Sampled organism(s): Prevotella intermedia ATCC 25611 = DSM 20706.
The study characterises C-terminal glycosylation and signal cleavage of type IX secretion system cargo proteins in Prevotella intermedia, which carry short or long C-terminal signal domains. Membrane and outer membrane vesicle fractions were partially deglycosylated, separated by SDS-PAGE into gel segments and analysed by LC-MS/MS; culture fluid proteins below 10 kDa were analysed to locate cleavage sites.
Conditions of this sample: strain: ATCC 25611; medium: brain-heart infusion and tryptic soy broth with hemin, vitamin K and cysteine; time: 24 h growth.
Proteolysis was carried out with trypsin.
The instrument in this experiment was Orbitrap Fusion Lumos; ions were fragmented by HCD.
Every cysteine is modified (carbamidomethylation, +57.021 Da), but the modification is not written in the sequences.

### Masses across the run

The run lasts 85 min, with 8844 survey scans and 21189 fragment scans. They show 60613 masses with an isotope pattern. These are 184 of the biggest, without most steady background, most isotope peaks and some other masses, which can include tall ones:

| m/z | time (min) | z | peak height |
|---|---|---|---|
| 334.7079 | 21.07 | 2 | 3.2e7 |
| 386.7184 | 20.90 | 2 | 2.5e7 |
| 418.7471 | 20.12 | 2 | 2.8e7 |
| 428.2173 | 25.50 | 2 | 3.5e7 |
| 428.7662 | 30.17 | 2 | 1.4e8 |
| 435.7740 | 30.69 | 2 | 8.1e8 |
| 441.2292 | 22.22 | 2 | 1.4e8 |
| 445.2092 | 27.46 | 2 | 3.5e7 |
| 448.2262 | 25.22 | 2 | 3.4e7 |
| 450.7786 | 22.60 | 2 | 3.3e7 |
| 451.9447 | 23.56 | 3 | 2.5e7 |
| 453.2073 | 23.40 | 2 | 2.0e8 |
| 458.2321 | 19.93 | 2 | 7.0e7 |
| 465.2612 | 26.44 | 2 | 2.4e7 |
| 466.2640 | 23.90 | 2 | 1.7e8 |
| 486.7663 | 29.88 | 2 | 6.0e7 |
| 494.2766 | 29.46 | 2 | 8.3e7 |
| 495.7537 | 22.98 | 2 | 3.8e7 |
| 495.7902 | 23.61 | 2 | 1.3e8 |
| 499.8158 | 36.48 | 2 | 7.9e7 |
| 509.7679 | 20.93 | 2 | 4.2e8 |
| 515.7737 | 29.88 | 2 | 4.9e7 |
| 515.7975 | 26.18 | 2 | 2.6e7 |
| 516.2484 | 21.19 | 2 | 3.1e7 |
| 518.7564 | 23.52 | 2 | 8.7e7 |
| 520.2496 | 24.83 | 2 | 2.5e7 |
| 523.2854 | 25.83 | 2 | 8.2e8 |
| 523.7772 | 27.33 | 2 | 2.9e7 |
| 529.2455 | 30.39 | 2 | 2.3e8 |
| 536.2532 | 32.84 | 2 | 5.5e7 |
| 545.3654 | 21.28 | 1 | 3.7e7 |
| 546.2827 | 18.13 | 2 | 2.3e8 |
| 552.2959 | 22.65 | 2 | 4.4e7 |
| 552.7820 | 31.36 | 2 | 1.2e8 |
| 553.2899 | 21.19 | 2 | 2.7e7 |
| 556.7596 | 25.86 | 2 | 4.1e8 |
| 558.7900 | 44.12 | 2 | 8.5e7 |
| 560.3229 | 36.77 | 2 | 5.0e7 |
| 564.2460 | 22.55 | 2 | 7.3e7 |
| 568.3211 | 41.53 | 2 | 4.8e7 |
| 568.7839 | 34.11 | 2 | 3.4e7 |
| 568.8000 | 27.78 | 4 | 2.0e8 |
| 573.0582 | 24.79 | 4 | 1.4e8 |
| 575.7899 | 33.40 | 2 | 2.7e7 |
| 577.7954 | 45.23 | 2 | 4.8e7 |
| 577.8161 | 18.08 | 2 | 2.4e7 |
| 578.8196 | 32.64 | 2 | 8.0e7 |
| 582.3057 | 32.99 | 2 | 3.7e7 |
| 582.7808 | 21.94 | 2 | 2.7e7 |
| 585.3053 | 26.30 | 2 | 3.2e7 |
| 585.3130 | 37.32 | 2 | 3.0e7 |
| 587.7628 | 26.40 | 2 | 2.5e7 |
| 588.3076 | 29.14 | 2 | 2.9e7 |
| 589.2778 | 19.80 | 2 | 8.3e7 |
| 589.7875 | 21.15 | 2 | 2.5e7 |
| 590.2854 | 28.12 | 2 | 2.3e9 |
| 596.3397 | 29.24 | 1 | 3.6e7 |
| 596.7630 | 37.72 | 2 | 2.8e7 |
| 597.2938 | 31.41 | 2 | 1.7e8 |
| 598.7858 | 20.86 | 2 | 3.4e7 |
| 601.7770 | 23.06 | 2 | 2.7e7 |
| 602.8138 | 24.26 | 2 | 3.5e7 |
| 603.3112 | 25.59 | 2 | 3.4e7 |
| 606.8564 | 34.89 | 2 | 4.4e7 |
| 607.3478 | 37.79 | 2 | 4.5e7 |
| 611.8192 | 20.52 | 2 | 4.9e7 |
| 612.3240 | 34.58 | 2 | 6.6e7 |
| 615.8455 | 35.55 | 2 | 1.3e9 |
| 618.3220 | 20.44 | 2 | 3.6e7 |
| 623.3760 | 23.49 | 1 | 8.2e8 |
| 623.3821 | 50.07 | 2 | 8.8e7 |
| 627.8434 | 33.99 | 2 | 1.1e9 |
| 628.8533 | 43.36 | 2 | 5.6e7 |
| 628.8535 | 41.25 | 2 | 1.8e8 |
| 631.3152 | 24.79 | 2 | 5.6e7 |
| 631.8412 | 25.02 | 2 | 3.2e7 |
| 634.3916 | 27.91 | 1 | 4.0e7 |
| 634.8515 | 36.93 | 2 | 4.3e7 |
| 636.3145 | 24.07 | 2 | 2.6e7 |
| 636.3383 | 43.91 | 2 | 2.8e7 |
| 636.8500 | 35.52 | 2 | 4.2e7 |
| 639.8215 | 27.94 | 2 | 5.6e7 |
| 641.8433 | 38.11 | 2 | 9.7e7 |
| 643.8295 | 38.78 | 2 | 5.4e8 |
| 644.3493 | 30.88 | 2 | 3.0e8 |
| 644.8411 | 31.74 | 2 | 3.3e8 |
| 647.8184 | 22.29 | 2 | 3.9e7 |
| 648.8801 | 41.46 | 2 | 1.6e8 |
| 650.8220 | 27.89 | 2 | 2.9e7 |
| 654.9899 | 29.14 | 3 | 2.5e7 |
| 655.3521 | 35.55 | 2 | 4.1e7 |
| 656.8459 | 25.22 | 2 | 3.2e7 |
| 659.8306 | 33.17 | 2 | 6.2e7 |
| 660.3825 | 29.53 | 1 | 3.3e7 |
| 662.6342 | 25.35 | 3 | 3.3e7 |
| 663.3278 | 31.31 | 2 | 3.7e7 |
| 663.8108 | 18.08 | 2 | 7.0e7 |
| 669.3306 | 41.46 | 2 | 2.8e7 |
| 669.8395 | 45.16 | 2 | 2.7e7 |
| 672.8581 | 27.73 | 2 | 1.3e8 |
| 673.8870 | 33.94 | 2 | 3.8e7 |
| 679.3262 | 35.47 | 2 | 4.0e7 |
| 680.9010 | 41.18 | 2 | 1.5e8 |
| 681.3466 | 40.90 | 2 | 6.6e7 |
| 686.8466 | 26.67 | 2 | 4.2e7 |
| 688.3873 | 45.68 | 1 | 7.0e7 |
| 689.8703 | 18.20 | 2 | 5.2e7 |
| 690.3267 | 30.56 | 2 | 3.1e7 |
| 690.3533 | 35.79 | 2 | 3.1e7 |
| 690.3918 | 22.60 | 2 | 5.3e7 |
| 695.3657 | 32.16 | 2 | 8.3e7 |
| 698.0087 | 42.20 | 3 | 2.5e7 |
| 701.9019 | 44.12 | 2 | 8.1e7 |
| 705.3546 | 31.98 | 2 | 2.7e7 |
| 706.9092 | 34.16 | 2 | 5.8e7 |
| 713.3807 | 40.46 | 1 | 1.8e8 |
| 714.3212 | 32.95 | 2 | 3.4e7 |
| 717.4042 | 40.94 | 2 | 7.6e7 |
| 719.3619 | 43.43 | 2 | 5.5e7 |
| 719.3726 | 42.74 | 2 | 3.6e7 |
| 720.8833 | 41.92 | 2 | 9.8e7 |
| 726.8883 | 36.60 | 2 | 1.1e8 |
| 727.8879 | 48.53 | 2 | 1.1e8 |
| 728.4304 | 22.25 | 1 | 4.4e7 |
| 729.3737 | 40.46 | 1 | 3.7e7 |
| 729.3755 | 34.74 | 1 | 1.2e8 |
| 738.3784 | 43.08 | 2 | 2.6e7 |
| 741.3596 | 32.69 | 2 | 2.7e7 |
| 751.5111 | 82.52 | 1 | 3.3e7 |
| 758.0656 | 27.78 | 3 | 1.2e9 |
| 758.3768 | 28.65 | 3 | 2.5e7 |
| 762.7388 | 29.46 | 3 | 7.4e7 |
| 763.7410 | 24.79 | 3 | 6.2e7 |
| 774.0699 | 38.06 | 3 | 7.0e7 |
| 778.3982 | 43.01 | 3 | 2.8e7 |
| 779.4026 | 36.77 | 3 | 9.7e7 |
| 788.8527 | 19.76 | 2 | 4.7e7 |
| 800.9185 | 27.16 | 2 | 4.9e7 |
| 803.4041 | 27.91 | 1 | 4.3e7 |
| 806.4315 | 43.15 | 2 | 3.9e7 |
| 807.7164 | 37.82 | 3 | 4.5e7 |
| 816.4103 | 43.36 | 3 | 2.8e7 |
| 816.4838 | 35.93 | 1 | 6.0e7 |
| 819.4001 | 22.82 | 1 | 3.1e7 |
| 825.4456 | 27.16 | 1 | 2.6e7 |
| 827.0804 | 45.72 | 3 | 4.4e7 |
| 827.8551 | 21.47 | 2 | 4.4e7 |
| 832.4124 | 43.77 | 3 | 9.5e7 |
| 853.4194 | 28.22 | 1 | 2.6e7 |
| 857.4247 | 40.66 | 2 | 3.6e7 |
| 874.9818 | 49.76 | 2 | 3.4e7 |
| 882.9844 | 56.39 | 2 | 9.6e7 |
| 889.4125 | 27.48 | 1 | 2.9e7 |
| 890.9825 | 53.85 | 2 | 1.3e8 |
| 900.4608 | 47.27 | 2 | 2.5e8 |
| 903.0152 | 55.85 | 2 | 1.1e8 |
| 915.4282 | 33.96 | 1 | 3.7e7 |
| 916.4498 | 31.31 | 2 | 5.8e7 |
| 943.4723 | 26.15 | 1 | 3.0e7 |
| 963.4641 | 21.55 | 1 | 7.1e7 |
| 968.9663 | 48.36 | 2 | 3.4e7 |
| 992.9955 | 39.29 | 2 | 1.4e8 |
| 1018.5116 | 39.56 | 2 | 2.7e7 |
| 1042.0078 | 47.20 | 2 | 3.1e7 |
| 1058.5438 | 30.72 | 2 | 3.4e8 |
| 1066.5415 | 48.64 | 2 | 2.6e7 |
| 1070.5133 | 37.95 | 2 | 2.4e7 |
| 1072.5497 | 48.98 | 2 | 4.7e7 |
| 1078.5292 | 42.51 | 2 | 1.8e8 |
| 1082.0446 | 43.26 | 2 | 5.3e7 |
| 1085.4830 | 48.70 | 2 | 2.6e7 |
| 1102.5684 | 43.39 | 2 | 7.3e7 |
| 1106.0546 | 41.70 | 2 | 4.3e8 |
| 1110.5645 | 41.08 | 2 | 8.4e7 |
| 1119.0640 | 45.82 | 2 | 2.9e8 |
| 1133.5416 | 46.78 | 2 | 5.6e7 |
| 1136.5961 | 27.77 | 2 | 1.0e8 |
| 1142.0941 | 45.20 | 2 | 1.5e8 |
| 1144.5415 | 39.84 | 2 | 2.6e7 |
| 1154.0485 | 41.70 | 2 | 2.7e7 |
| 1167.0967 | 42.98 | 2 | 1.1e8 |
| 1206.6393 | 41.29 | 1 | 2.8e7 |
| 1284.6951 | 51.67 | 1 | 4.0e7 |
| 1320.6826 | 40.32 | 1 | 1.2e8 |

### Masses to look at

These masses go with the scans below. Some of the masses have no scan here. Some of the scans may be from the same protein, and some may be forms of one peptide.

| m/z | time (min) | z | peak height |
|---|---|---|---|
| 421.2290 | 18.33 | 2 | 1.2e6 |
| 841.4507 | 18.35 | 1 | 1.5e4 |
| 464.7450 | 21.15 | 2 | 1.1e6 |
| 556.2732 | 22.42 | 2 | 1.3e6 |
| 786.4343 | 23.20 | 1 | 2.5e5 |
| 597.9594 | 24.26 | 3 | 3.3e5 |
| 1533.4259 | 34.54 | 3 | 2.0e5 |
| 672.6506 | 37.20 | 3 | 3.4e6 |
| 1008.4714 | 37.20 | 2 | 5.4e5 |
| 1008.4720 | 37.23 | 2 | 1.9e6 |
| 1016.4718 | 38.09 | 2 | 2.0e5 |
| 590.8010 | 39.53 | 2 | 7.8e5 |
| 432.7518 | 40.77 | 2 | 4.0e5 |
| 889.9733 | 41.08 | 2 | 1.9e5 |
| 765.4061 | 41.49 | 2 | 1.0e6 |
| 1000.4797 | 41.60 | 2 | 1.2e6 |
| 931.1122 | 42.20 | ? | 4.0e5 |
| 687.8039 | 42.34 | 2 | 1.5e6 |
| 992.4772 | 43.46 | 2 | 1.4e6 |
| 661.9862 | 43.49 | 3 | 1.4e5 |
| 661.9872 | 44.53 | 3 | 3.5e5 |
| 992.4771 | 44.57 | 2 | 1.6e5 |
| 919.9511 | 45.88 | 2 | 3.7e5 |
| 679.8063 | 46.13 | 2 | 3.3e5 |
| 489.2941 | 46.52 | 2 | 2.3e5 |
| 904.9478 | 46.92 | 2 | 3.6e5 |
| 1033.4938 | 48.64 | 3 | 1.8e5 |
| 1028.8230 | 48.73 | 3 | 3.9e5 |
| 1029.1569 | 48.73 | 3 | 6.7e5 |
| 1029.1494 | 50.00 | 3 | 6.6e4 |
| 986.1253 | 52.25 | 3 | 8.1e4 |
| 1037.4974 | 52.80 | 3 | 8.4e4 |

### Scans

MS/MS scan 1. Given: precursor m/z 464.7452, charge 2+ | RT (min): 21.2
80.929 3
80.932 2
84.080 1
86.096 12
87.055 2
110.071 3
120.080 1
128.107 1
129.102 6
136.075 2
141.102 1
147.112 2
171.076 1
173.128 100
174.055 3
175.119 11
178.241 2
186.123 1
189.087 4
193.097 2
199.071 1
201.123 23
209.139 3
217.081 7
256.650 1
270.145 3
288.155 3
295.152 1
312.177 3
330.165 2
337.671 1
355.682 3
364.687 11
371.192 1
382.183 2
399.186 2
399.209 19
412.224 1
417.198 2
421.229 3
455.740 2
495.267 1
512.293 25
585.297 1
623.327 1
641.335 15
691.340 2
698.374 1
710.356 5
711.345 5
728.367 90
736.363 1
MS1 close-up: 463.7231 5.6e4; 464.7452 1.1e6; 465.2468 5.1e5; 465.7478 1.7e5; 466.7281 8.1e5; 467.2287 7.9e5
Ion assignments: 175.12 y1, 312.18 y2, 399.21 y3, 512.29 y4, 256.65 y4++, 641.34 y5, 728.37 y6, 364.69 y6++, 421.23 y7++, 201.12 b2, 288.16 b3, 417.20 b4, 295.15 y2-NH3, 382.18 y3-NH3, 495.27 y4-NH3, 623.33 y5-H2O, 710.36 y6-H2O, 711.35 y6-NH3, 355.68 y6-H2O++, 412.22 y7-H2O++, 270.15 b3-H2O, 399.19 b4-H2O, 736.36 b7-H2O, 173.13 a2, 455.74 precursor-H2O++, 189.09 SE-CO internal, 199.07 SE-H2O internal, 217.08 SE internal, 330.17 LSE internal, 86.10 imm(L/I), 110.07 imm(H)
Putative IDs:
  SLSEISHR | confident
From: Phosphoserine aminotransferase (serC, A0A0H5B207)

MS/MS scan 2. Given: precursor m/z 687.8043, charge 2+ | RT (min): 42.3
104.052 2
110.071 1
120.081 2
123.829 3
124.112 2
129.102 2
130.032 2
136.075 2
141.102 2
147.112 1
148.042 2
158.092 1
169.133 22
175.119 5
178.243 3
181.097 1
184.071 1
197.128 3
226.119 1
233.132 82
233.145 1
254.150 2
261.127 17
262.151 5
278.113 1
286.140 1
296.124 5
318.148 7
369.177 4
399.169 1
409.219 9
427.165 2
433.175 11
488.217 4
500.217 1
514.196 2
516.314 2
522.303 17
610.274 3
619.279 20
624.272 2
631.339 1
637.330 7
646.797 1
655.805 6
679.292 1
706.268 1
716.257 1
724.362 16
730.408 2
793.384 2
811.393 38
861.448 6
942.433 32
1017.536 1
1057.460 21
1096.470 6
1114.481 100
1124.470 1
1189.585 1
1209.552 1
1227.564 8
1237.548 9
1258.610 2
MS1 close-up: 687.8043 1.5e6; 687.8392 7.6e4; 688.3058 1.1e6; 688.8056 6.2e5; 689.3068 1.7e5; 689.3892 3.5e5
Ion assignments: 175.12 y1, 262.15 y2, 409.22 y3, 522.30 y4, 637.33 y5, 724.36 y6, 811.39 y7, 942.43 y8, 1057.46 y9, 1114.48 y10, 1227.56 y11, 261.13 b2, 318.15 b3, 433.18 b4, 158.09 y1-NH3, 793.38 y7-H2O, 1096.47 y10-H2O, 1209.55 y11-H2O, 197.13 b2-CH4SO, 254.15 b3-CH4SO, 369.18 b4-CH4SO, 500.22 b5-CH4SO, 233.13 a2, 655.81 precursor-CH4SO++, 679.29 precursor-NH3++, 286.14 IGD internal, 104.05 imm(M), 120.08 imm(F)
Putative IDs:
  M(ox)IGDMSSDIFSR | confident
From: Phosphoserine aminotransferase (serC, A0A0H5B207)

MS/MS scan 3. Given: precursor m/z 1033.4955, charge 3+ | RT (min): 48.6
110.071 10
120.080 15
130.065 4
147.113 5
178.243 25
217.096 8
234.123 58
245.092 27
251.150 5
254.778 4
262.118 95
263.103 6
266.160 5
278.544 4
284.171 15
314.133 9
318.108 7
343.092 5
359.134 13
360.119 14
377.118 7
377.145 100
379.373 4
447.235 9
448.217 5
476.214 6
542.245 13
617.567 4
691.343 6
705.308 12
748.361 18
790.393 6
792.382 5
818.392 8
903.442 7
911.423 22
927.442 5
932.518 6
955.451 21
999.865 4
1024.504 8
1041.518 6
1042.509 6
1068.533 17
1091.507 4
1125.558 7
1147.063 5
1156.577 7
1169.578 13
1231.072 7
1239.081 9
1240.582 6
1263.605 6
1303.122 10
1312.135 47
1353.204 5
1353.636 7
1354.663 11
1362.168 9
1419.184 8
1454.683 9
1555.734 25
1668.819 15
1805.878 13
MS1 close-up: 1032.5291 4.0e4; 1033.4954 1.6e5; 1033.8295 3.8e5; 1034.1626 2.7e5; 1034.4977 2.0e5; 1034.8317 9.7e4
Ion assignments: 147.11 y1, 284.17 y2, 447.24 y3, 691.34 y5, 748.36 y6, 911.42 y7, 1024.50 y8, 1125.56 y9, 1353.64 y11, 1454.68 y12, 1555.73 y13, 1668.82 y14, 1805.88 y15, 903.44 y15++, 1041.52 y17++, 1263.61 y21++, 1312.14 y22++, 1419.18 y24++, 262.12 b2, 377.15 b3, 476.21 b4, 266.16 y2-H2O, 1147.06 y19-NH3++, 1303.12 y22-H2O++, 245.09 b2-NH3, 359.13 b3-H2O, 360.12 b3-NH3, 234.12 a2, 448.22 a4, 251.15 LH internal, 263.10 FD internal, 314.13 PTD internal, 542.25 PTDLD internal, 705.31 PTDLDY internal, 110.07 imm(H), 120.08 imm(F)
Putative IDs:
  NFDVPTDLDYLHITTNNTIYGTE(me)YHK | probable
From: Phosphoserine aminotransferase (serC, A0A0H5B207)

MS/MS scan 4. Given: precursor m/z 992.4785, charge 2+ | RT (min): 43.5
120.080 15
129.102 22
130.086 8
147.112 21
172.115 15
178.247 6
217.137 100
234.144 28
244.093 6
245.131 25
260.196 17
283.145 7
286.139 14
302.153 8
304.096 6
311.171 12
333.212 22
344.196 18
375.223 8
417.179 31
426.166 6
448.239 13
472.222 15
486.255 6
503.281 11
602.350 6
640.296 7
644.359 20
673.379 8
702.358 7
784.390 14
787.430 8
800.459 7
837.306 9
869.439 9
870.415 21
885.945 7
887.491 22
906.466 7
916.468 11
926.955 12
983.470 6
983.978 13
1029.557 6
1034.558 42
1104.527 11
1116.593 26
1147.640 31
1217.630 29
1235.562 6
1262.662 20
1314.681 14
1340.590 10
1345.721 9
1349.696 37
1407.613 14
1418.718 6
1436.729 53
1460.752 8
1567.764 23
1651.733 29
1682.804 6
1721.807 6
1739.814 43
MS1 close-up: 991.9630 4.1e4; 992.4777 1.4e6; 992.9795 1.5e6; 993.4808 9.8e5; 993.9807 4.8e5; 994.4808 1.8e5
Ion assignments: 147.11 y1, 234.14 y2, 333.21 y3, 448.24 y4, 644.36 y6, 800.46 y7, 887.49 y8, 1034.56 y9, 1147.64 y10, 1262.66 y11, 1349.70 y12, 1436.73 y13, 1567.76 y14, 784.39 y14++, 1682.80 y15, 1739.81 y16, 870.42 y16++, 926.96 y17++, 245.13 b2, 302.15 b3, 417.18 b4, 837.31 b8, 1340.59 b12, 1651.73 b15, 129.10 y1-H2O, 130.09 y1-NH3, 1418.72 y13-H2O, 1721.81 y16-H2O, 217.14 a2, 983.47 precursor-H2O++, 286.14 IGD internal, 304.10 GDM internal, 120.08 imm(F), 983.98 precursor-H2O++ iso1
Putative IDs:
  MIGDMSSDIFSRPVDVSK | confident
From: Phosphoserine aminotransferase (serC, A0A0H5B207)
Probable co-eluting peptide: LTFYDKTSIENAVQDIK (2+, m/z 993.01): 260.20 y2, 375.22 y3, 503.28 y4, 602.35 y5, 640.30 b5, 787.43 y7, 869.44 b7, 916.47 y8, 1029.56 y9, 1116.59 y10, 1217.63 y11, 1345.72 y12, 1460.75 y13

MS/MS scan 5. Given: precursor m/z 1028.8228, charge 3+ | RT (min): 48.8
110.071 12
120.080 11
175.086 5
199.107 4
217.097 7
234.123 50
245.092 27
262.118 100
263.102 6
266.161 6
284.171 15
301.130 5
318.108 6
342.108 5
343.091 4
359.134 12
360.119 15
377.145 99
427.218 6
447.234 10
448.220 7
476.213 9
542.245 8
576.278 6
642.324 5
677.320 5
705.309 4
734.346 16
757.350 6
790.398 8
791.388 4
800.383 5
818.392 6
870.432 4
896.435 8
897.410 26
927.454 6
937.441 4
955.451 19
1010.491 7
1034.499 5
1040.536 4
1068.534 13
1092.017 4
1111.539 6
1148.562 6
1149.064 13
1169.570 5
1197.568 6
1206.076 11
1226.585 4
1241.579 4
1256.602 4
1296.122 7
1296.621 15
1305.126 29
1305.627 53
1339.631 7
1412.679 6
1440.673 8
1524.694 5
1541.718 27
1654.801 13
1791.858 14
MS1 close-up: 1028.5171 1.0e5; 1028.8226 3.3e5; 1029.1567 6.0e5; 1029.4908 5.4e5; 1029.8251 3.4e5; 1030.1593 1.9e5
Against scan 3, the neutral mass is about 14.02 Da lighter. Shared peaks include scan 3's b2, b3, b4, y2 and y3. Shifted by that mass: scan 3's y5 to 677.32, y6 to 734.35, y7 to 897.41, y8 to 1010.49, y9 to 1111.54.
Ion assignments: 284.17 y2, 447.23 y3, 576.28 y4, 677.32 y5, 734.35 y6, 897.41 y7, 1010.49 y8, 1111.54 y9, 1339.63 y11, 1440.67 y12, 1541.72 y13, 1654.80 y14, 1791.86 y15, 896.44 y15++, 1034.50 y17++, 1092.02 y18++, 1148.56 y19++, 1206.08 y20++, 1256.60 y21++, 1305.13 y22++, 262.12 b2, 377.15 b3, 476.21 b4, 266.16 y2-H2O, 1524.69 y13-NH3, 1197.57 y20-NH3++, 1296.12 y22-H2O++, 1296.62 y22-NH3++, 245.09 b2-NH3, 359.13 b3-H2O, 360.12 b3-NH3, 234.12 a2, 448.22 a4, 199.11 PT internal, 263.10 FD internal, 301.13 YH internal, 427.22 PTDL internal, 542.25 PTDLD internal, 705.31 PTDLDY internal, 110.07 imm(H), 120.08 imm(F), 1149.06 y19++ iso1, 1305.63 y22++ iso1
Putative IDs:
  NFDVPTDLDYLHITTNNTIYGTEYHK | confident
From: Phosphoserine aminotransferase (serC, A0A0H5B207)

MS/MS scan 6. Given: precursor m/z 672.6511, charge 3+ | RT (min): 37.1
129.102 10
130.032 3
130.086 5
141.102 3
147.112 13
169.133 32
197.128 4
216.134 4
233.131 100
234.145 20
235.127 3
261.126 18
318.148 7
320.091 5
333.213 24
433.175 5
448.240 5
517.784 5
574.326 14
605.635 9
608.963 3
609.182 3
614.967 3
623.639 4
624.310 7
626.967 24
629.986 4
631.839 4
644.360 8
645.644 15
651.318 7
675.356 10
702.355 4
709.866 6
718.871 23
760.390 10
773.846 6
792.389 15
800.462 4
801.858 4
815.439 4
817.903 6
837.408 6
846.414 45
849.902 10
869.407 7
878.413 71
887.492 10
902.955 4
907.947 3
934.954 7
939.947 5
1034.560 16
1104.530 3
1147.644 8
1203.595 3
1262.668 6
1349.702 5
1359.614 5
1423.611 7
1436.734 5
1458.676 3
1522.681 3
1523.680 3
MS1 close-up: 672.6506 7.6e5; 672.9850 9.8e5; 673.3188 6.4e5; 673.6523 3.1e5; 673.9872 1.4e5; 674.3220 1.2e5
Relative to scan 4, this peptide measures about 31.99 Da heavier. The peaks in common include scan 4's y6, y7, y8, y9, y10, y11, y12 and y13.
Ion assignments: 147.11 y1, 234.15 y2, 333.21 y3, 448.24 y4, 644.36 y6, 800.46 y7, 887.49 y8, 1034.56 y9, 517.78 y9++, 1147.64 y10, 574.33 y10++, 1262.67 y11, 631.84 y11++, 1349.70 y12, 675.36 y12++, 1436.73 y13, 718.87 y13++, 792.39 y14++, 849.90 y15++, 878.41 y16++, 934.95 y17++, 623.64 y17+++, 261.13 b2, 318.15 b3, 433.18 b4, 129.10 y1-H2O, 130.09 y1-NH3, 216.13 y2-H2O, 709.87 y13-H2O++, 760.39 y14-CH4SO++, 817.90 y15-CH4SO++, 846.41 y16-CH4SO++, 869.41 y16-H2O++, 902.96 y17-CH4SO++, 197.13 b2-CH4SO, 233.13 a2, 651.32 precursor-CH4SO+++, 320.09 GDM(ox) internal
Putative IDs:
  M(ox)IGDM(ox)SSDIFSRPVDVSK | confident
From: Phosphoserine aminotransferase (serC, A0A0H5B207)

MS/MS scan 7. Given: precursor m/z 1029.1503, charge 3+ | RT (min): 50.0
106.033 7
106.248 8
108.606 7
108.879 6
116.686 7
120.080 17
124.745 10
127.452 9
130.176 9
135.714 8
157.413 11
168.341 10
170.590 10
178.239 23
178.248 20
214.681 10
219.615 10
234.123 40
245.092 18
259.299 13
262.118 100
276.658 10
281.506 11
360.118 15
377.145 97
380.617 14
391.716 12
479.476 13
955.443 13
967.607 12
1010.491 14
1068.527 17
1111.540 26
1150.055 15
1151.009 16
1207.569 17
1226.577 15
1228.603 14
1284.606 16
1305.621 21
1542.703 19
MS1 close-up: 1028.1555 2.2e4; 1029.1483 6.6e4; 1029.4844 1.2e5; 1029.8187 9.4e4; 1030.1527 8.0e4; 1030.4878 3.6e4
Against scan 5, the neutral mass is about 0.98 Da heavier. The peaks in common include scan 5's b2, b3, y8 and y9. Shifted by that mass, divided by the ion's charge: that scan's y13 to 1542.70, y22++ to 1305.62.
Ion assignments: 1010.49 y8, 1111.54 y9, 1226.58 y10, 1542.70 y13, 1305.62 y22++, 262.12 b2, 377.15 b3, 245.09 b2-NH3, 360.12 b3-NH3, 234.12 a2, 120.08 imm(F)
Putative IDs:
  NFDVPTDLDYLHITTNN(deam)TIYGTEYHK | likely
  NFDVPTDLDYLHITTN(deam)NTIYGTEYHK | unlikely
The fragments leave the site open.
From: Phosphoserine aminotransferase (serC, A0A0H5B207)

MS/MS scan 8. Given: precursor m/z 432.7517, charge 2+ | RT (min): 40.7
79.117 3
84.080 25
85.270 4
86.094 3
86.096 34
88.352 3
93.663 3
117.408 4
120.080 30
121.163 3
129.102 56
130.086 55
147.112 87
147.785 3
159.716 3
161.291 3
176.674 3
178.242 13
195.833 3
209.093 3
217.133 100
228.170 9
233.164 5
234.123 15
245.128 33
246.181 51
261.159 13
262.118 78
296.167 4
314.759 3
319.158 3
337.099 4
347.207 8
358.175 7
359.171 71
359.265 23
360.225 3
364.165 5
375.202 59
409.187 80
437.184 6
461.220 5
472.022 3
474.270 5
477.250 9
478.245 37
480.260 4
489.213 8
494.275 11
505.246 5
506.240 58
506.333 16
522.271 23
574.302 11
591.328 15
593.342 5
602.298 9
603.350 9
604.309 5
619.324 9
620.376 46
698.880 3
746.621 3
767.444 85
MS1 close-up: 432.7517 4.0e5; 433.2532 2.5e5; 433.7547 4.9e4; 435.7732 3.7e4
Ion assignments: 147.11 y1, 246.18 y2, 359.27 y3, 506.33 y4, 620.38 y5, 767.44 y6, 245.13 b2, 359.17 b3, 506.24 b4, 619.32 b5, 129.10 y1-H2O, 130.09 y1-NH3, 228.17 y2-H2O, 603.35 y5-NH3, 489.21 b4-NH3, 602.30 b5-NH3, 217.13 a2, 478.25 a4, 591.33 a5, 233.16 FL-CO internal, 234.12 FN-CO internal, 261.16 FL internal, 262.12 FN internal, 360.23 FLV internal, 375.20 NFL internal, 409.19 FNF internal, 474.27 NFLV internal, 522.27 FNFL internal, 84.08 imm(K-NH3), 86.10 imm(L/I), 120.08 imm(F)
Putative IDs:
  PFNFLVK | confident
From: Phosphoserine aminotransferase (serC, A0A0H5B207)

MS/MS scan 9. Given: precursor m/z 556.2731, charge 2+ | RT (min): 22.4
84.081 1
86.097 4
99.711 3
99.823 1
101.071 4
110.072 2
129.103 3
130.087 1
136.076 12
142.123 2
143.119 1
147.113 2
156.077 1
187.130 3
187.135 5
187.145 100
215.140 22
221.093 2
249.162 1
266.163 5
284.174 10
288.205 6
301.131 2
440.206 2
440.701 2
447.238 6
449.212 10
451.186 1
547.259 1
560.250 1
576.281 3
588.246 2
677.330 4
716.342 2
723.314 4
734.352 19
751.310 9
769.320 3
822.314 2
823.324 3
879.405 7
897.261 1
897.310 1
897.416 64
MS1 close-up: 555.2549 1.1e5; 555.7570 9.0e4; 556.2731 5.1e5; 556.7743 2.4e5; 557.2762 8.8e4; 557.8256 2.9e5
Against scan 5, this peptide measures about 1972.91 Da lighter. Recurring here: scan 5's y2, y3, y4, y5, y6 and y7.
Ion assignments: 147.11 y1, 284.17 y2, 447.24 y3, 576.28 y4, 677.33 y5, 734.35 y6, 897.42 y7, 449.21 y7++, 215.14 b2, 129.10 y1-H2O, 130.09 y1-NH3, 266.16 y2-H2O, 716.34 y6-H2O, 879.41 y7-H2O, 440.21 y7-H2O++, 440.70 y7-NH3++, 187.15 a2, 221.09 YG internal, 301.13 YH internal, 451.19 YGTE internal, 84.08 imm(K-NH3), 86.10 imm(L/I), 110.07 imm(H), 136.08 imm(Y)
Putative IDs:
  TIYGTEYHK | confident
From: Phosphoserine aminotransferase (serC, A0A0H5B207)

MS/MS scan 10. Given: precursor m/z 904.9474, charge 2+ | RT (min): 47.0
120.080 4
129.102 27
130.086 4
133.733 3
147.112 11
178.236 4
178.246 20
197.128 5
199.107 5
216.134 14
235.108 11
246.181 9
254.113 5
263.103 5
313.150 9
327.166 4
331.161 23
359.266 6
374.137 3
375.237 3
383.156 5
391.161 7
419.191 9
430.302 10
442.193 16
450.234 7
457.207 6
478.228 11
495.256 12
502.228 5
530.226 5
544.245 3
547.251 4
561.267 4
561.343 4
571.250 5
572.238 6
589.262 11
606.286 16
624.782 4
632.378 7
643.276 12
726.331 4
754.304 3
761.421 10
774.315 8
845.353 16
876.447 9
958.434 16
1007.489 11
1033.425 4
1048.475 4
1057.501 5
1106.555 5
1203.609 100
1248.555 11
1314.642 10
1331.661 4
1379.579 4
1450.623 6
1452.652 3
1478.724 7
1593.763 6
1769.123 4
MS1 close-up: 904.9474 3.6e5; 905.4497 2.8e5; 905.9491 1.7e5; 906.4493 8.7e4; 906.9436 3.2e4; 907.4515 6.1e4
Ion assignments: 147.11 y1, 246.18 y2, 359.27 y3, 430.30 y4, 561.34 y5, 632.38 y6, 761.42 y7, 876.45 y8, 1007.49 y9, 1106.56 y10, 1203.61 y11, 1331.66 y12, 1478.72 y13, 1593.76 y14, 216.13 b2, 331.16 b3, 478.23 b4, 606.29 b5, 1048.48 b9, 589.26 b10++, 1248.56 b11, 624.78 b11++, 1450.62 b13, 129.10 y1-H2O, 130.09 y1-NH3, 1314.64 y12-NH3, 199.11 b2-NH3, 313.15 b3-H2O, 450.23 a4, 197.13 PV internal, 235.11 DF-CO internal, 263.10 DF internal, 391.16 DFQ internal, 572.24 PVMDE internal, 643.28 PVMDEA internal, 120.08 imm(F)
Putative IDs:
  SKDFQPVMDEAMALVK | confident
From: Phosphoserine aminotransferase (serC, A0A0H5B207)

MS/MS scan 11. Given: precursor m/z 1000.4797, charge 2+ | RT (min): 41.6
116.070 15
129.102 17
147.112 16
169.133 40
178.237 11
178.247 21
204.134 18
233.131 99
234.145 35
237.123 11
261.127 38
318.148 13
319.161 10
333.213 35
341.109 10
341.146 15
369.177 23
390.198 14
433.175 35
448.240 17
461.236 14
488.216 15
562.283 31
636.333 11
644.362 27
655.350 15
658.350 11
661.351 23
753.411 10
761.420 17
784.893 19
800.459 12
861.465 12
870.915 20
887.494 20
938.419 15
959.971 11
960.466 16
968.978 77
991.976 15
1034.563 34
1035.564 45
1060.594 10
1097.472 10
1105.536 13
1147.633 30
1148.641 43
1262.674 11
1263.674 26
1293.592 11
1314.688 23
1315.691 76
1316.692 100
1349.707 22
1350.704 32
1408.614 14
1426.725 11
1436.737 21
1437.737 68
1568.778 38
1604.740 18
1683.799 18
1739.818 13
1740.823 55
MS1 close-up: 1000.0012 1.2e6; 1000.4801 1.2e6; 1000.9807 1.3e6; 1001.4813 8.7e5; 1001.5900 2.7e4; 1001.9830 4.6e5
Relative to scan 6, the neutral mass is about 15.99 Da lighter. Shared peaks include scan 6's y4, y6, y7, y8, y9, y11, y12 and y13.
Ion assignments: 147.11 y1, 234.15 y2, 333.21 y3, 448.24 y4, 644.36 y6, 800.46 y7, 887.49 y8, 1034.56 y9, 1262.67 y11, 1349.71 y12, 1436.74 y13, 1739.82 y16, 261.13 b2, 318.15 b3, 433.18 b4, 129.10 y1-H2O, 369.18 b4-CH4SO, 233.13 a2, 1350.70 y12 iso1
Putative IDs:
  M(ox)IGDMSSDIFSRPVDVSK | confident
From: Phosphoserine aminotransferase (serC, A0A0H5B207)

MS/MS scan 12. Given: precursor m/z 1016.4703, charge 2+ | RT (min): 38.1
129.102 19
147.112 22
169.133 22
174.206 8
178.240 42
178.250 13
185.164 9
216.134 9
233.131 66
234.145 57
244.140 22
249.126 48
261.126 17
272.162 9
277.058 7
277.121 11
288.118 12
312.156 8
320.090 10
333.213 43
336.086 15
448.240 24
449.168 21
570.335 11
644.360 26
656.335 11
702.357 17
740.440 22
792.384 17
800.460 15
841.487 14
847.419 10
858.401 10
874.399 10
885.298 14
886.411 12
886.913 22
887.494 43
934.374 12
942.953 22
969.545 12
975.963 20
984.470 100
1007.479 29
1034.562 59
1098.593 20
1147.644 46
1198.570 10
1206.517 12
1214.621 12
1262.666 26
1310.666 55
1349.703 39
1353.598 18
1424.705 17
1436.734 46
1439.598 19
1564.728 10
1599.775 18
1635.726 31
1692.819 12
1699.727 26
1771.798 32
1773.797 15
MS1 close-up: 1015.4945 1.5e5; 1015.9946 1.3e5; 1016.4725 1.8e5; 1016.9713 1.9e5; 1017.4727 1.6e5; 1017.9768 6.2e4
Relative to scan 6, the neutral mass is about 15.99 Da heavier. The peaks in common include scan 6's y6, y7, y8, y9, y10, y11, y12 and y13. Moved by the same mass, divided by the ion's charge: scan 6's y16++ to 886.41, y17++ to 942.95.
Ion assignments: 147.11 y1, 234.15 y2, 333.21 y3, 448.24 y4, 644.36 y6, 800.46 y7, 887.49 y8, 1034.56 y9, 1147.64 y10, 1262.67 y11, 1349.70 y12, 1436.73 y13, 1599.78 y14, 1771.80 y16, 886.41 y16++, 942.95 y17++, 261.13 b2, 885.30 b8, 1699.73 b15, 129.10 y1-H2O, 216.13 y2-H2O, 1635.73 b15-CH4SO, 233.13 a2, 984.47 precursor-CH4SO++, 244.14 SR internal, 312.16 PVD internal, 336.09 GDM(diox) internal, 449.17 IGDM(diox) internal, 886.91 y16++ iso1
Putative IDs:
  M(ox)IGDM(diox)SSDIFSRPVDVSK | probable
From: Phosphoserine aminotransferase (serC, A0A0H5B207)

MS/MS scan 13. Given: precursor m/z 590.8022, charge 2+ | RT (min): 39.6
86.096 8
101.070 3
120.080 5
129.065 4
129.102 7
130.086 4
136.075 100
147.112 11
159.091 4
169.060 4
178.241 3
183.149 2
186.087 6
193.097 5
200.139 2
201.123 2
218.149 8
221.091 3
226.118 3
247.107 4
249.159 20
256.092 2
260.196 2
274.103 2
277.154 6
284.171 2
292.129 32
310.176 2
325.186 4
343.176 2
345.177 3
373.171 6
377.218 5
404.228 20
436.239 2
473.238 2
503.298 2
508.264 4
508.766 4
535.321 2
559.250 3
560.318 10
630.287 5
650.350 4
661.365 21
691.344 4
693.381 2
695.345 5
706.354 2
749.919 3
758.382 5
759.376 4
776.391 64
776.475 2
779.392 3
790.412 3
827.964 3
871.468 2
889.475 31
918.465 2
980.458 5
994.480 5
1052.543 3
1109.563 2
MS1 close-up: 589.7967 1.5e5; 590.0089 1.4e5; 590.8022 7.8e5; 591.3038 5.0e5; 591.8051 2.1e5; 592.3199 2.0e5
Ion assignments: 147.11 y1, 218.15 y2, 404.23 y3, 503.30 y4, 560.32 y5, 661.37 y6, 776.39 y7, 889.48 y8, 1052.54 y9, 1109.56 y10, 129.07 b2, 292.13 b3, 129.10 y1-H2O, 130.09 y1-NH3, 200.14 y2-H2O, 201.12 y2-NH3, 758.38 y7-H2O, 871.47 y8-H2O, 436.24 y8-H2O++, 101.07 a2, 193.10 GY-CO internal, 221.09 GY internal, 249.16 YL-CO internal, 256.09 N(deam)TG-H2O internal, 274.10 N(deam)TG internal, 277.15 YL internal, 343.18 GVW internal, 373.17 N(deam)TGV internal, 86.10 imm(L/I), 136.08 imm(Y), 159.09 imm(W)
Putative IDs:
  AGYLN(deam)TGVWAK | confident
From: Phosphoserine aminotransferase (serC, A0A0H5B207)

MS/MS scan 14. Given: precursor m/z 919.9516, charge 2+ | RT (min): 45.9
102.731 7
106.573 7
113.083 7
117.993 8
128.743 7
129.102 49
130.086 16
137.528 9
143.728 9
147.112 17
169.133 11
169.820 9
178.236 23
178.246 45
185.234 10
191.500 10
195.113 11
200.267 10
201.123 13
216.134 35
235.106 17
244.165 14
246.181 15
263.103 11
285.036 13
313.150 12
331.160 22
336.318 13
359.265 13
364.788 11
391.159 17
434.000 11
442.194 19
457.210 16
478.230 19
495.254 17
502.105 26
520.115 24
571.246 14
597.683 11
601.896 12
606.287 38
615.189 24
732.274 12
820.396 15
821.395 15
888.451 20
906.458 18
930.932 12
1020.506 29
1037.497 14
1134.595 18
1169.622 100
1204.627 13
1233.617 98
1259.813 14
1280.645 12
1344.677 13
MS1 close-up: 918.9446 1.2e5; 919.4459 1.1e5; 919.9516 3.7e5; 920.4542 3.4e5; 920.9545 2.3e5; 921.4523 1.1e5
Ion assignments: none made
Putative IDs: no confident match

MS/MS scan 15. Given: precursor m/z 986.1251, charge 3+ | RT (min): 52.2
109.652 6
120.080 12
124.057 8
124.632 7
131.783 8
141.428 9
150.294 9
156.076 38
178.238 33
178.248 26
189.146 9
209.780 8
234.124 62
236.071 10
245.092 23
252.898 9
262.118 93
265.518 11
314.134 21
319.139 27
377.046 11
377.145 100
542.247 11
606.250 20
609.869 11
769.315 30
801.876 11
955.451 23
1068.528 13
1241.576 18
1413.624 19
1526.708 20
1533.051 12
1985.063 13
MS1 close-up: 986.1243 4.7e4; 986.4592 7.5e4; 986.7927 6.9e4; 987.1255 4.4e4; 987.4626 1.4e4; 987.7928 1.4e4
Compared with scan 5, the neutral mass is about 128.09 Da lighter. The peaks in common include scan 5's b2 and b3. Shifted by that mass: scan 5's y2 to 156.08 (y1 here), y3 to 319.14 (y2 here), y6 to 606.25 (y5 here), y7 to 769.32 (y6 here), y13 to 1413.62 (y12 here).
Ion assignments: 156.08 y1, 319.14 y2, 606.25 y5, 769.32 y6, 1413.62 y12, 1526.71 y13, 262.12 b2, 377.15 b3, 245.09 b2-NH3, 234.12 a2, 314.13 PTD internal, 542.25 PTDLD internal, 120.08 imm(F)
Putative IDs:
  NFDVPTDLDYLHITTNNTIYGTEYH | probable
From: Phosphoserine aminotransferase (serC, A0A0H5B207)

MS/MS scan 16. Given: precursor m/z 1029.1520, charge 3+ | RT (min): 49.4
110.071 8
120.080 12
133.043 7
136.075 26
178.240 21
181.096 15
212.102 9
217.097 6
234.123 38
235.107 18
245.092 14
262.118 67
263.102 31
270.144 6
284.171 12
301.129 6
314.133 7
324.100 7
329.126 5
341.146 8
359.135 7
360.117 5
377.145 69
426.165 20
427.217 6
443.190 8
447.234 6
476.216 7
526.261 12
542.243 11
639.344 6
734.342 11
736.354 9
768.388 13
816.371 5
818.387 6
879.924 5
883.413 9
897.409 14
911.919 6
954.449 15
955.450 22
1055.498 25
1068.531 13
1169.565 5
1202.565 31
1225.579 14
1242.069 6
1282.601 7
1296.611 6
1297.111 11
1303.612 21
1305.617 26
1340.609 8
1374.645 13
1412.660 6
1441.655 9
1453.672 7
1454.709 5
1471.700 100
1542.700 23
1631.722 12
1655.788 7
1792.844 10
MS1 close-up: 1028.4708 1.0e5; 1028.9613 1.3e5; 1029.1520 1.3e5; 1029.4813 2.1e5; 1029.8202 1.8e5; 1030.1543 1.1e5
Compared with scan 5, the neutral mass is about 0.99 Da heavier. Shared peaks include scan 5's b2, b3, b4, y2, y3, y6 and y7. Shifted by that mass: that scan's y11 to 1340.61, y12 to 1441.66, y13 to 1542.70, y14 to 1655.79, y15 to 1792.84.
Ion assignments: 284.17 y2, 447.23 y3, 734.34 y6, 897.41 y7, 1225.58 y10, 1340.61 y11, 1441.66 y12, 1542.70 y13, 1655.79 y14, 1792.84 y15, 1305.62 y22++, 1412.66 y24++, 262.12 b2, 377.15 b3, 476.22 b4, 1296.61 y22-H2O++, 1297.11 y22-NH3++, 245.09 b2-NH3, 359.14 b3-H2O, 360.12 b3-NH3, 234.12 a2, 235.11 FD-CO internal, 263.10 FD internal, 301.13 YH internal, 314.13 PTD internal, 427.22 PTDL internal, 542.24 PTDLD internal, 110.07 imm(H), 120.08 imm(F), 136.08 imm(Y)
Putative IDs:
  NFDVPTDLDYLHITTN(deam)NTIYGTEYHK | probable
From: Phosphoserine aminotransferase (serC, A0A0H5B207)

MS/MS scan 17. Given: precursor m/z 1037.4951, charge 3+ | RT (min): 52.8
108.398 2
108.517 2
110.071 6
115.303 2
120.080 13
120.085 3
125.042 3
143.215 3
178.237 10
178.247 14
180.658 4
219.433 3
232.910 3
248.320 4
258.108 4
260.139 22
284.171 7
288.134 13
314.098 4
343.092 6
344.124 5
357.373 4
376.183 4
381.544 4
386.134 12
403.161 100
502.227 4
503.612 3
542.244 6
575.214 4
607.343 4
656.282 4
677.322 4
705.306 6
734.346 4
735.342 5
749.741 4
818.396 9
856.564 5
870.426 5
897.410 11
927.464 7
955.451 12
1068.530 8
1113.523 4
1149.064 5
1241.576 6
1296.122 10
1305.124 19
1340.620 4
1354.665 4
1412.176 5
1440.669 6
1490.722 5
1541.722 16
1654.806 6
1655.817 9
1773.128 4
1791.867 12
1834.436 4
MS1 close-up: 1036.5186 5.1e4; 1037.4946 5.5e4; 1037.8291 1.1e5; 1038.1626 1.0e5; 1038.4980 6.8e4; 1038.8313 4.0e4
Ion assignments: 284.17 y2, 677.32 y5, 734.35 y6, 897.41 y7, 1440.67 y12, 1541.72 y13, 1654.81 y14, 1791.87 y15, 1305.12 y22++, 1354.67 y23++, 1412.18 y24++, 288.13 b2, 403.16 b3, 502.23 b4, 1296.12 y22-H2O++, 386.13 b3-NH3, 260.14 a2, 542.24 PTDLD internal, 705.31 PTDLDY internal, 110.07 imm(H), 120.08 imm(F), 1655.82 y14 iso1
Putative IDs:
  (+26)-NFDVPTDLDYLHITTNNTIYGTEYHK | unlikely
From: Phosphoserine aminotransferase (serC, A0A0H5B207), if the peptide is right

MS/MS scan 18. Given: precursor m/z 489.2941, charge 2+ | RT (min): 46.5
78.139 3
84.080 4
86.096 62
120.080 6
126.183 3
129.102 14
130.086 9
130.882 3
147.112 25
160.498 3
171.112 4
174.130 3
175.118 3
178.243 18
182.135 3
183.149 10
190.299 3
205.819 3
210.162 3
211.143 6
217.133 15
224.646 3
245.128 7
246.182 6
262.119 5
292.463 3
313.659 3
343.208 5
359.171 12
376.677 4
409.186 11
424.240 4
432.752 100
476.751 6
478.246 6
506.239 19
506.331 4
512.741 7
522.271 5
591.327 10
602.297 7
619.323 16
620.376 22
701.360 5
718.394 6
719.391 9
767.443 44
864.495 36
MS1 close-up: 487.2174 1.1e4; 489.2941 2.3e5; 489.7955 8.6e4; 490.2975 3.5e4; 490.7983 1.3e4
Against scan 8, the neutral mass is about 113.08 Da heavier. Recurring here: that scan's y1, y2, y4, y5 and y6. Shifted by that mass: scan 8's b4 to 619.32 (b5 here).
Ion assignments: 147.11 y1, 246.18 y2, 506.33 y4, 620.38 y5, 767.44 y6, 864.50 y7, 432.75 y7++, 211.14 b2, 619.32 b5, 129.10 y1-H2O, 130.09 y1-NH3, 424.24 y7-NH3++, 602.30 b5-NH3, 183.15 a2, 591.33 a5, 217.13 PF-CO internal, 245.13 PF internal, 262.12 FN internal, 359.17 PFN internal, 409.19 FNF internal, 506.24 PFNF internal, 522.27 FNFL internal, 718.39 PFNFLV internal, 84.08 imm(K-NH3), 86.10 imm(L/I), 120.08 imm(F)
Putative IDs:
  IPFNFLVK | confident
From: Phosphoserine aminotransferase (serC, A0A0H5B207)

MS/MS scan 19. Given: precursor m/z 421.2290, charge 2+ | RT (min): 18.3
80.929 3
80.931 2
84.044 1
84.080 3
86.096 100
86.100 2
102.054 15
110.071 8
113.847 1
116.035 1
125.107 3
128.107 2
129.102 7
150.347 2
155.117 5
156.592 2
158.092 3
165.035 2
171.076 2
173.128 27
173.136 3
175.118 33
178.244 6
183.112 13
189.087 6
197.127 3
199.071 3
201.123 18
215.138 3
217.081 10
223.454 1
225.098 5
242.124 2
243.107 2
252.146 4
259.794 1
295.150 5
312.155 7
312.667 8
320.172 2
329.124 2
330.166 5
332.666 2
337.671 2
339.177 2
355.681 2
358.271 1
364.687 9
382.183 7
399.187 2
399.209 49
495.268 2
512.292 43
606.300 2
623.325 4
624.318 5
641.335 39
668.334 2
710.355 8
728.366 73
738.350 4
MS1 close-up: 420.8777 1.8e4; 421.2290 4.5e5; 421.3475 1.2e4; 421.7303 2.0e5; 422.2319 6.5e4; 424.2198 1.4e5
Compared with scan 1, this peptide measures about 87.03 Da lighter. Shared peaks include that scan's y1, y3, y4, y5, y6 and y6++. Shifted by that mass: that scan's b3 to 201.12 (b2 here), b4 to 330.17 (b3 here).
Ion assignments: 175.12 y1, 399.21 y3, 512.29 y4, 641.34 y5, 728.37 y6, 364.69 y6++, 201.12 b2, 330.17 b3, 158.09 y1-NH3, 295.15 y2-NH3, 382.18 y3-NH3, 495.27 y4-NH3, 623.33 y5-H2O, 710.36 y6-H2O, 355.68 y6-H2O++, 183.11 b2-H2O, 312.16 b3-H2O, 173.13 a2, 189.09 SE-CO internal, 199.07 SE-H2O internal, 217.08 SE internal, 225.10 SH internal, 84.04 imm(E-H2O), 86.10 imm(L/I), 102.05 imm(E), 110.07 imm(H)
Putative IDs:
  LSEISHR | confident
From: Phosphoserine aminotransferase (serC, A0A0H5B207)

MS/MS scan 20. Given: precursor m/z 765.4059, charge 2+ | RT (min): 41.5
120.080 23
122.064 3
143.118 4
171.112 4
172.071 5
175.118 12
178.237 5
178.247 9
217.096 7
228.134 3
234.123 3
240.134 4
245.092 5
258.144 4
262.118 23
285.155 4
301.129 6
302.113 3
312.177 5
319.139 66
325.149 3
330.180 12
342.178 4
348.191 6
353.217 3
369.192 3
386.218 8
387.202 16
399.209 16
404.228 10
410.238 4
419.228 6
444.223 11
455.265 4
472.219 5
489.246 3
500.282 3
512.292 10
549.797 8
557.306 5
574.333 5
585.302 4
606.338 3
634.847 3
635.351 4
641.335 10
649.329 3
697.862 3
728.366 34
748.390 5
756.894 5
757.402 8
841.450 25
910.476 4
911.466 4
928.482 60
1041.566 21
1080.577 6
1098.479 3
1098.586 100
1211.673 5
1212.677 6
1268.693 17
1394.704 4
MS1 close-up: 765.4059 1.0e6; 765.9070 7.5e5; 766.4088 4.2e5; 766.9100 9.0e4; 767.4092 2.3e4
Against scan 1, the neutral mass is about 601.32 Da heavier. The peaks in common include scan 1's y1, y2, y3, y4, y5 and y6.
Ion assignments: 175.12 y1, 312.18 y2, 399.21 y3, 512.29 y4, 641.34 y5, 728.37 y6, 841.45 y7, 928.48 y8, 1041.57 y9, 1098.59 y10, 549.80 y10++, 1211.67 y11, 606.34 y11++, 1268.69 y12, 634.85 y12++, 262.12 b2, 319.14 b3, 489.25 b5, 910.48 y8-H2O, 1080.58 y10-H2O, 245.09 b2-NH3, 301.13 b3-H2O, 302.11 b3-NH3, 472.22 b5-NH3, 585.30 b6-NH3, 234.12 a2, 756.89 precursor-NH3++, 143.12 GI-CO internal, 171.11 GI internal, 172.07 NG internal, 228.13 GIG internal, 240.13 GLS-H2O internal, 258.14 GLS internal, 285.16 NGI internal, 342.18 NGIG internal, 120.08 imm(F), 635.35 y12++ iso1, 1212.68 y11 iso1
Putative IDs:
  FNGIGLSLSEISHR | confident
From: Phosphoserine aminotransferase (serC, A0A0H5B207)

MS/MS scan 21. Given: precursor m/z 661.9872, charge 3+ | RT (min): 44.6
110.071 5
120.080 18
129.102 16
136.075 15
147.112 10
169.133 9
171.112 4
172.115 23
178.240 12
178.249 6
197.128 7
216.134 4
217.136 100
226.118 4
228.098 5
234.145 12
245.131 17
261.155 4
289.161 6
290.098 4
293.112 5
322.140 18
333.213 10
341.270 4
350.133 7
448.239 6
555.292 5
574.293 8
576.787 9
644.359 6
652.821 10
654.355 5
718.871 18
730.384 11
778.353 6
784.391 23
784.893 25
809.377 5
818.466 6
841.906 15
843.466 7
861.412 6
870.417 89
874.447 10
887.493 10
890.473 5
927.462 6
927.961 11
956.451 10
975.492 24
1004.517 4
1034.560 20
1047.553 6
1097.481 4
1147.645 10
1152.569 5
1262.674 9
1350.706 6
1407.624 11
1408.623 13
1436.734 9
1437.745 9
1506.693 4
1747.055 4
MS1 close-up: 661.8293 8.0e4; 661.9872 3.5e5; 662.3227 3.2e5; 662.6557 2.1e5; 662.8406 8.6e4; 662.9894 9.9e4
Same neutral mass as scan 4, in a different charge state. Shared peaks include scan 4's y6, y8, y9, y10, y11, y13, y14++ and y16++.
Ion assignments: 147.11 y1, 234.15 y2, 333.21 y3, 448.24 y4, 644.36 y6, 887.49 y8, 1034.56 y9, 1147.65 y10, 1262.67 y11, 1436.73 y13, 718.87 y13++, 784.39 y14++, 841.91 y15++, 870.42 y16++, 245.13 b2, 129.10 y1-H2O, 216.13 y2-H2O, 861.41 y16-H2O++, 217.14 a2, 169.13 PV-CO internal, 171.11 IG internal, 197.13 PV internal, 290.10 SSD internal, 120.08 imm(F), 784.89 y14++ iso1, 1437.75 y13 iso1
Putative IDs:
  MIGDMSSDIFSRPVDVSK | confident
From: Phosphoserine aminotransferase (serC, A0A0H5B207)

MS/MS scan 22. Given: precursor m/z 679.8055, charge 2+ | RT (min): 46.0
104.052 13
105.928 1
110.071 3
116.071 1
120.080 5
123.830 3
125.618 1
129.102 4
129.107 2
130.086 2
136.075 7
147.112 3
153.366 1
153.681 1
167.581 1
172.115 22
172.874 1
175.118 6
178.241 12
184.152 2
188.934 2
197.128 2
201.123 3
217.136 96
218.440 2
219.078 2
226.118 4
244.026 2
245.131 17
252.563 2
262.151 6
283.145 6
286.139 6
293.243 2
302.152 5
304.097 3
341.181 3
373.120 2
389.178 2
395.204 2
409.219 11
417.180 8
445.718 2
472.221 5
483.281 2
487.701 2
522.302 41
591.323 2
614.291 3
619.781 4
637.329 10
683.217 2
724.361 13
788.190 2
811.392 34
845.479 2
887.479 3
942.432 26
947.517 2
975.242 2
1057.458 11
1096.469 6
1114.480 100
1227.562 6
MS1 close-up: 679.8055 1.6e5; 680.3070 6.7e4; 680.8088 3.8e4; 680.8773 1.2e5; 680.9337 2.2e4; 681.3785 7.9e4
Relative to scan 2, this peptide measures about 16.00 Da lighter. The peaks in common include that scan's y4, y5, y6, y7, y8, y9, y10 and y11. Moved by the same mass: that scan's b2 to 245.13, b3 to 302.15, b4 to 417.18.
Ion assignments: 175.12 y1, 262.15 y2, 409.22 y3, 522.30 y4, 637.33 y5, 724.36 y6, 811.39 y7, 942.43 y8, 1057.46 y9, 1114.48 y10, 1227.56 y11, 614.29 y11++, 245.13 b2, 302.15 b3, 417.18 b4, 1096.47 y10-H2O, 217.14 a2, 219.08 MS internal, 286.14 IGD internal, 304.10 GDM internal, 104.05 imm(M), 120.08 imm(F)
Putative IDs:
  MIGDMSSDIFSR | confident
From: Phosphoserine aminotransferase (serC, A0A0H5B207)

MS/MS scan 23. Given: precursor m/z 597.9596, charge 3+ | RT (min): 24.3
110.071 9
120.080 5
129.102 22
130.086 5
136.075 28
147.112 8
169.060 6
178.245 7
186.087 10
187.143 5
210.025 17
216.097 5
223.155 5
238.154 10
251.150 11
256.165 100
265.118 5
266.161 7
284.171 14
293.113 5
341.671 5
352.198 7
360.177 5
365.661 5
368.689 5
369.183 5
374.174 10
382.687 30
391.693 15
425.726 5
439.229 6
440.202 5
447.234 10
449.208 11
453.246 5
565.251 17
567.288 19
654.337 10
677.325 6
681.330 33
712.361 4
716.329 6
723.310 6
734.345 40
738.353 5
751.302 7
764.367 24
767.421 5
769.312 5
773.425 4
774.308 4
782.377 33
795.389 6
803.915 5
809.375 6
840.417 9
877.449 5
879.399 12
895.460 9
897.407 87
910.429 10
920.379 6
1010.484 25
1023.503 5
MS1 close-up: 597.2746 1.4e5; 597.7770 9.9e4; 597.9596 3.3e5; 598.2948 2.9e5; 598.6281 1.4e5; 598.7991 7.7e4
Against scan 9, this peptide measures about 680.33 Da heavier. Shared peaks include scan 9's y1, y2, y3, y5, y6, y7 and y7++. Moved by the same mass: scan 9's b2 to 895.46 (b8 here).
Ion assignments: 147.11 y1, 284.17 y2, 447.23 y3, 677.33 y5, 734.35 y6, 897.41 y7, 449.21 y7++, 1010.48 y8, 251.15 b2, 352.20 b3, 453.25 b4, 567.29 b5, 681.33 b6, 782.38 b7, 391.69 b7++, 895.46 b8, 129.10 y1-H2O, 130.09 y1-NH3, 266.16 y2-H2O, 716.33 y6-H2O, 879.40 y7-H2O, 440.20 y7-H2O++, 764.37 b7-H2O, 382.69 b7-H2O++, 877.45 b8-H2O, 439.23 b8-H2O++, 223.16 a2, 216.10 TN internal, 265.12 EY-CO internal, 293.11 EY internal, 110.07 imm(H), 136.08 imm(Y)
Putative IDs:
  HITTNNTIYGTEYHK | confident
From: Phosphoserine aminotransferase (serC, A0A0H5B207)

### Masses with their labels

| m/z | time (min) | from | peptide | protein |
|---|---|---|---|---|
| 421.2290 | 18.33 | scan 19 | LSEISHR | serC |
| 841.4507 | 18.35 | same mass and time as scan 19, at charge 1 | LSEISHR | serC |
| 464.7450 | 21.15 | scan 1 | SLSEISHR | serC |
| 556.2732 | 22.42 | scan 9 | TIYGTEYHK | serC |
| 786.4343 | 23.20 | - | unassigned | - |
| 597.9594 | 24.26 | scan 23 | HITTNNTIYGTEYHK | serC |
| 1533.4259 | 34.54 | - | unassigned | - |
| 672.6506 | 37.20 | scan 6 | M(ox)IGDM(ox)SSDIFSRPVDVSK | serC |
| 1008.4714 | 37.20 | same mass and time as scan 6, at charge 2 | M(ox)IGDM(ox)SSDIFSRPVDVSK | serC |
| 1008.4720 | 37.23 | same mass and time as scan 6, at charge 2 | M(ox)IGDM(ox)SSDIFSRPVDVSK | serC |
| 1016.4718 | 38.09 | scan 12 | M(ox)IGDM(diox)SSDIFSRPVDVSK | serC |
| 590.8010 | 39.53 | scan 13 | AGYLN(deam)TGVWAK | serC |
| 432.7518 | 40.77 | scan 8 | PFNFLVK | serC |
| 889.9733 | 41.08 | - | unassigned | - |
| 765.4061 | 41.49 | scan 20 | FNGIGLSLSEISHR | serC |
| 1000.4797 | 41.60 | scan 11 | M(ox)IGDMSSDIFSRPVDVSK | serC |
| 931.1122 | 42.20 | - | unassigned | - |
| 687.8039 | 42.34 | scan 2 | M(ox)IGDMSSDIFSR | serC |
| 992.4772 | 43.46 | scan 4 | MIGDMSSDIFSRPVDVSK | serC |
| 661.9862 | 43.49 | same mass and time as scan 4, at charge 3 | MIGDMSSDIFSRPVDVSK | serC |
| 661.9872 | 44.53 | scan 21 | MIGDMSSDIFSRPVDVSK | serC |
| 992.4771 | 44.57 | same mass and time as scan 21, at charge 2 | MIGDMSSDIFSRPVDVSK | serC |
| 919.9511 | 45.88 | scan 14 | unassigned | - |
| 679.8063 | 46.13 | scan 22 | MIGDMSSDIFSR | serC |
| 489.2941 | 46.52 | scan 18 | IPFNFLVK | serC |
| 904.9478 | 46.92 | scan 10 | SKDFQPVMDEAMALVK | serC |
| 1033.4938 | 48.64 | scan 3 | NFDVPTDLDYLHITTNNTIYGTE(me)YHK | serC |
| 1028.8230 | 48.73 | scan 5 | NFDVPTDLDYLHITTNNTIYGTEYHK | serC |
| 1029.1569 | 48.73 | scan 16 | NFDVPTDLDYLHITTN(deam)NTIYGTEYHK | serC |
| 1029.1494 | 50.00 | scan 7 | NFDVPTDLDYLHITTNN(deam)TIYGTEYHK (site uncertain) | serC |
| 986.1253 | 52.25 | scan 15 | NFDVPTDLDYLHITTNNTIYGTEYH | serC |
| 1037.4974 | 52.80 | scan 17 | (+26)-NFDVPTDLDYLHITTNNTIYGTEYHK (only a guess) | serC, if the peptide is right |

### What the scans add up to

- Scans 1, 2, 3, 4, 5, 6, 7, 8, 9, 10, 11, 12, 13, 15, 16, 18, 19, 20, 21, 22 and 23: 13 peptides of Phosphoserine aminotransferase (serC, A0A0H5B207). These scans cover residues 28-57, 82-89, 91-101, 130-155 and 163-180 of its 356 residues. Scan 17 may belong here too.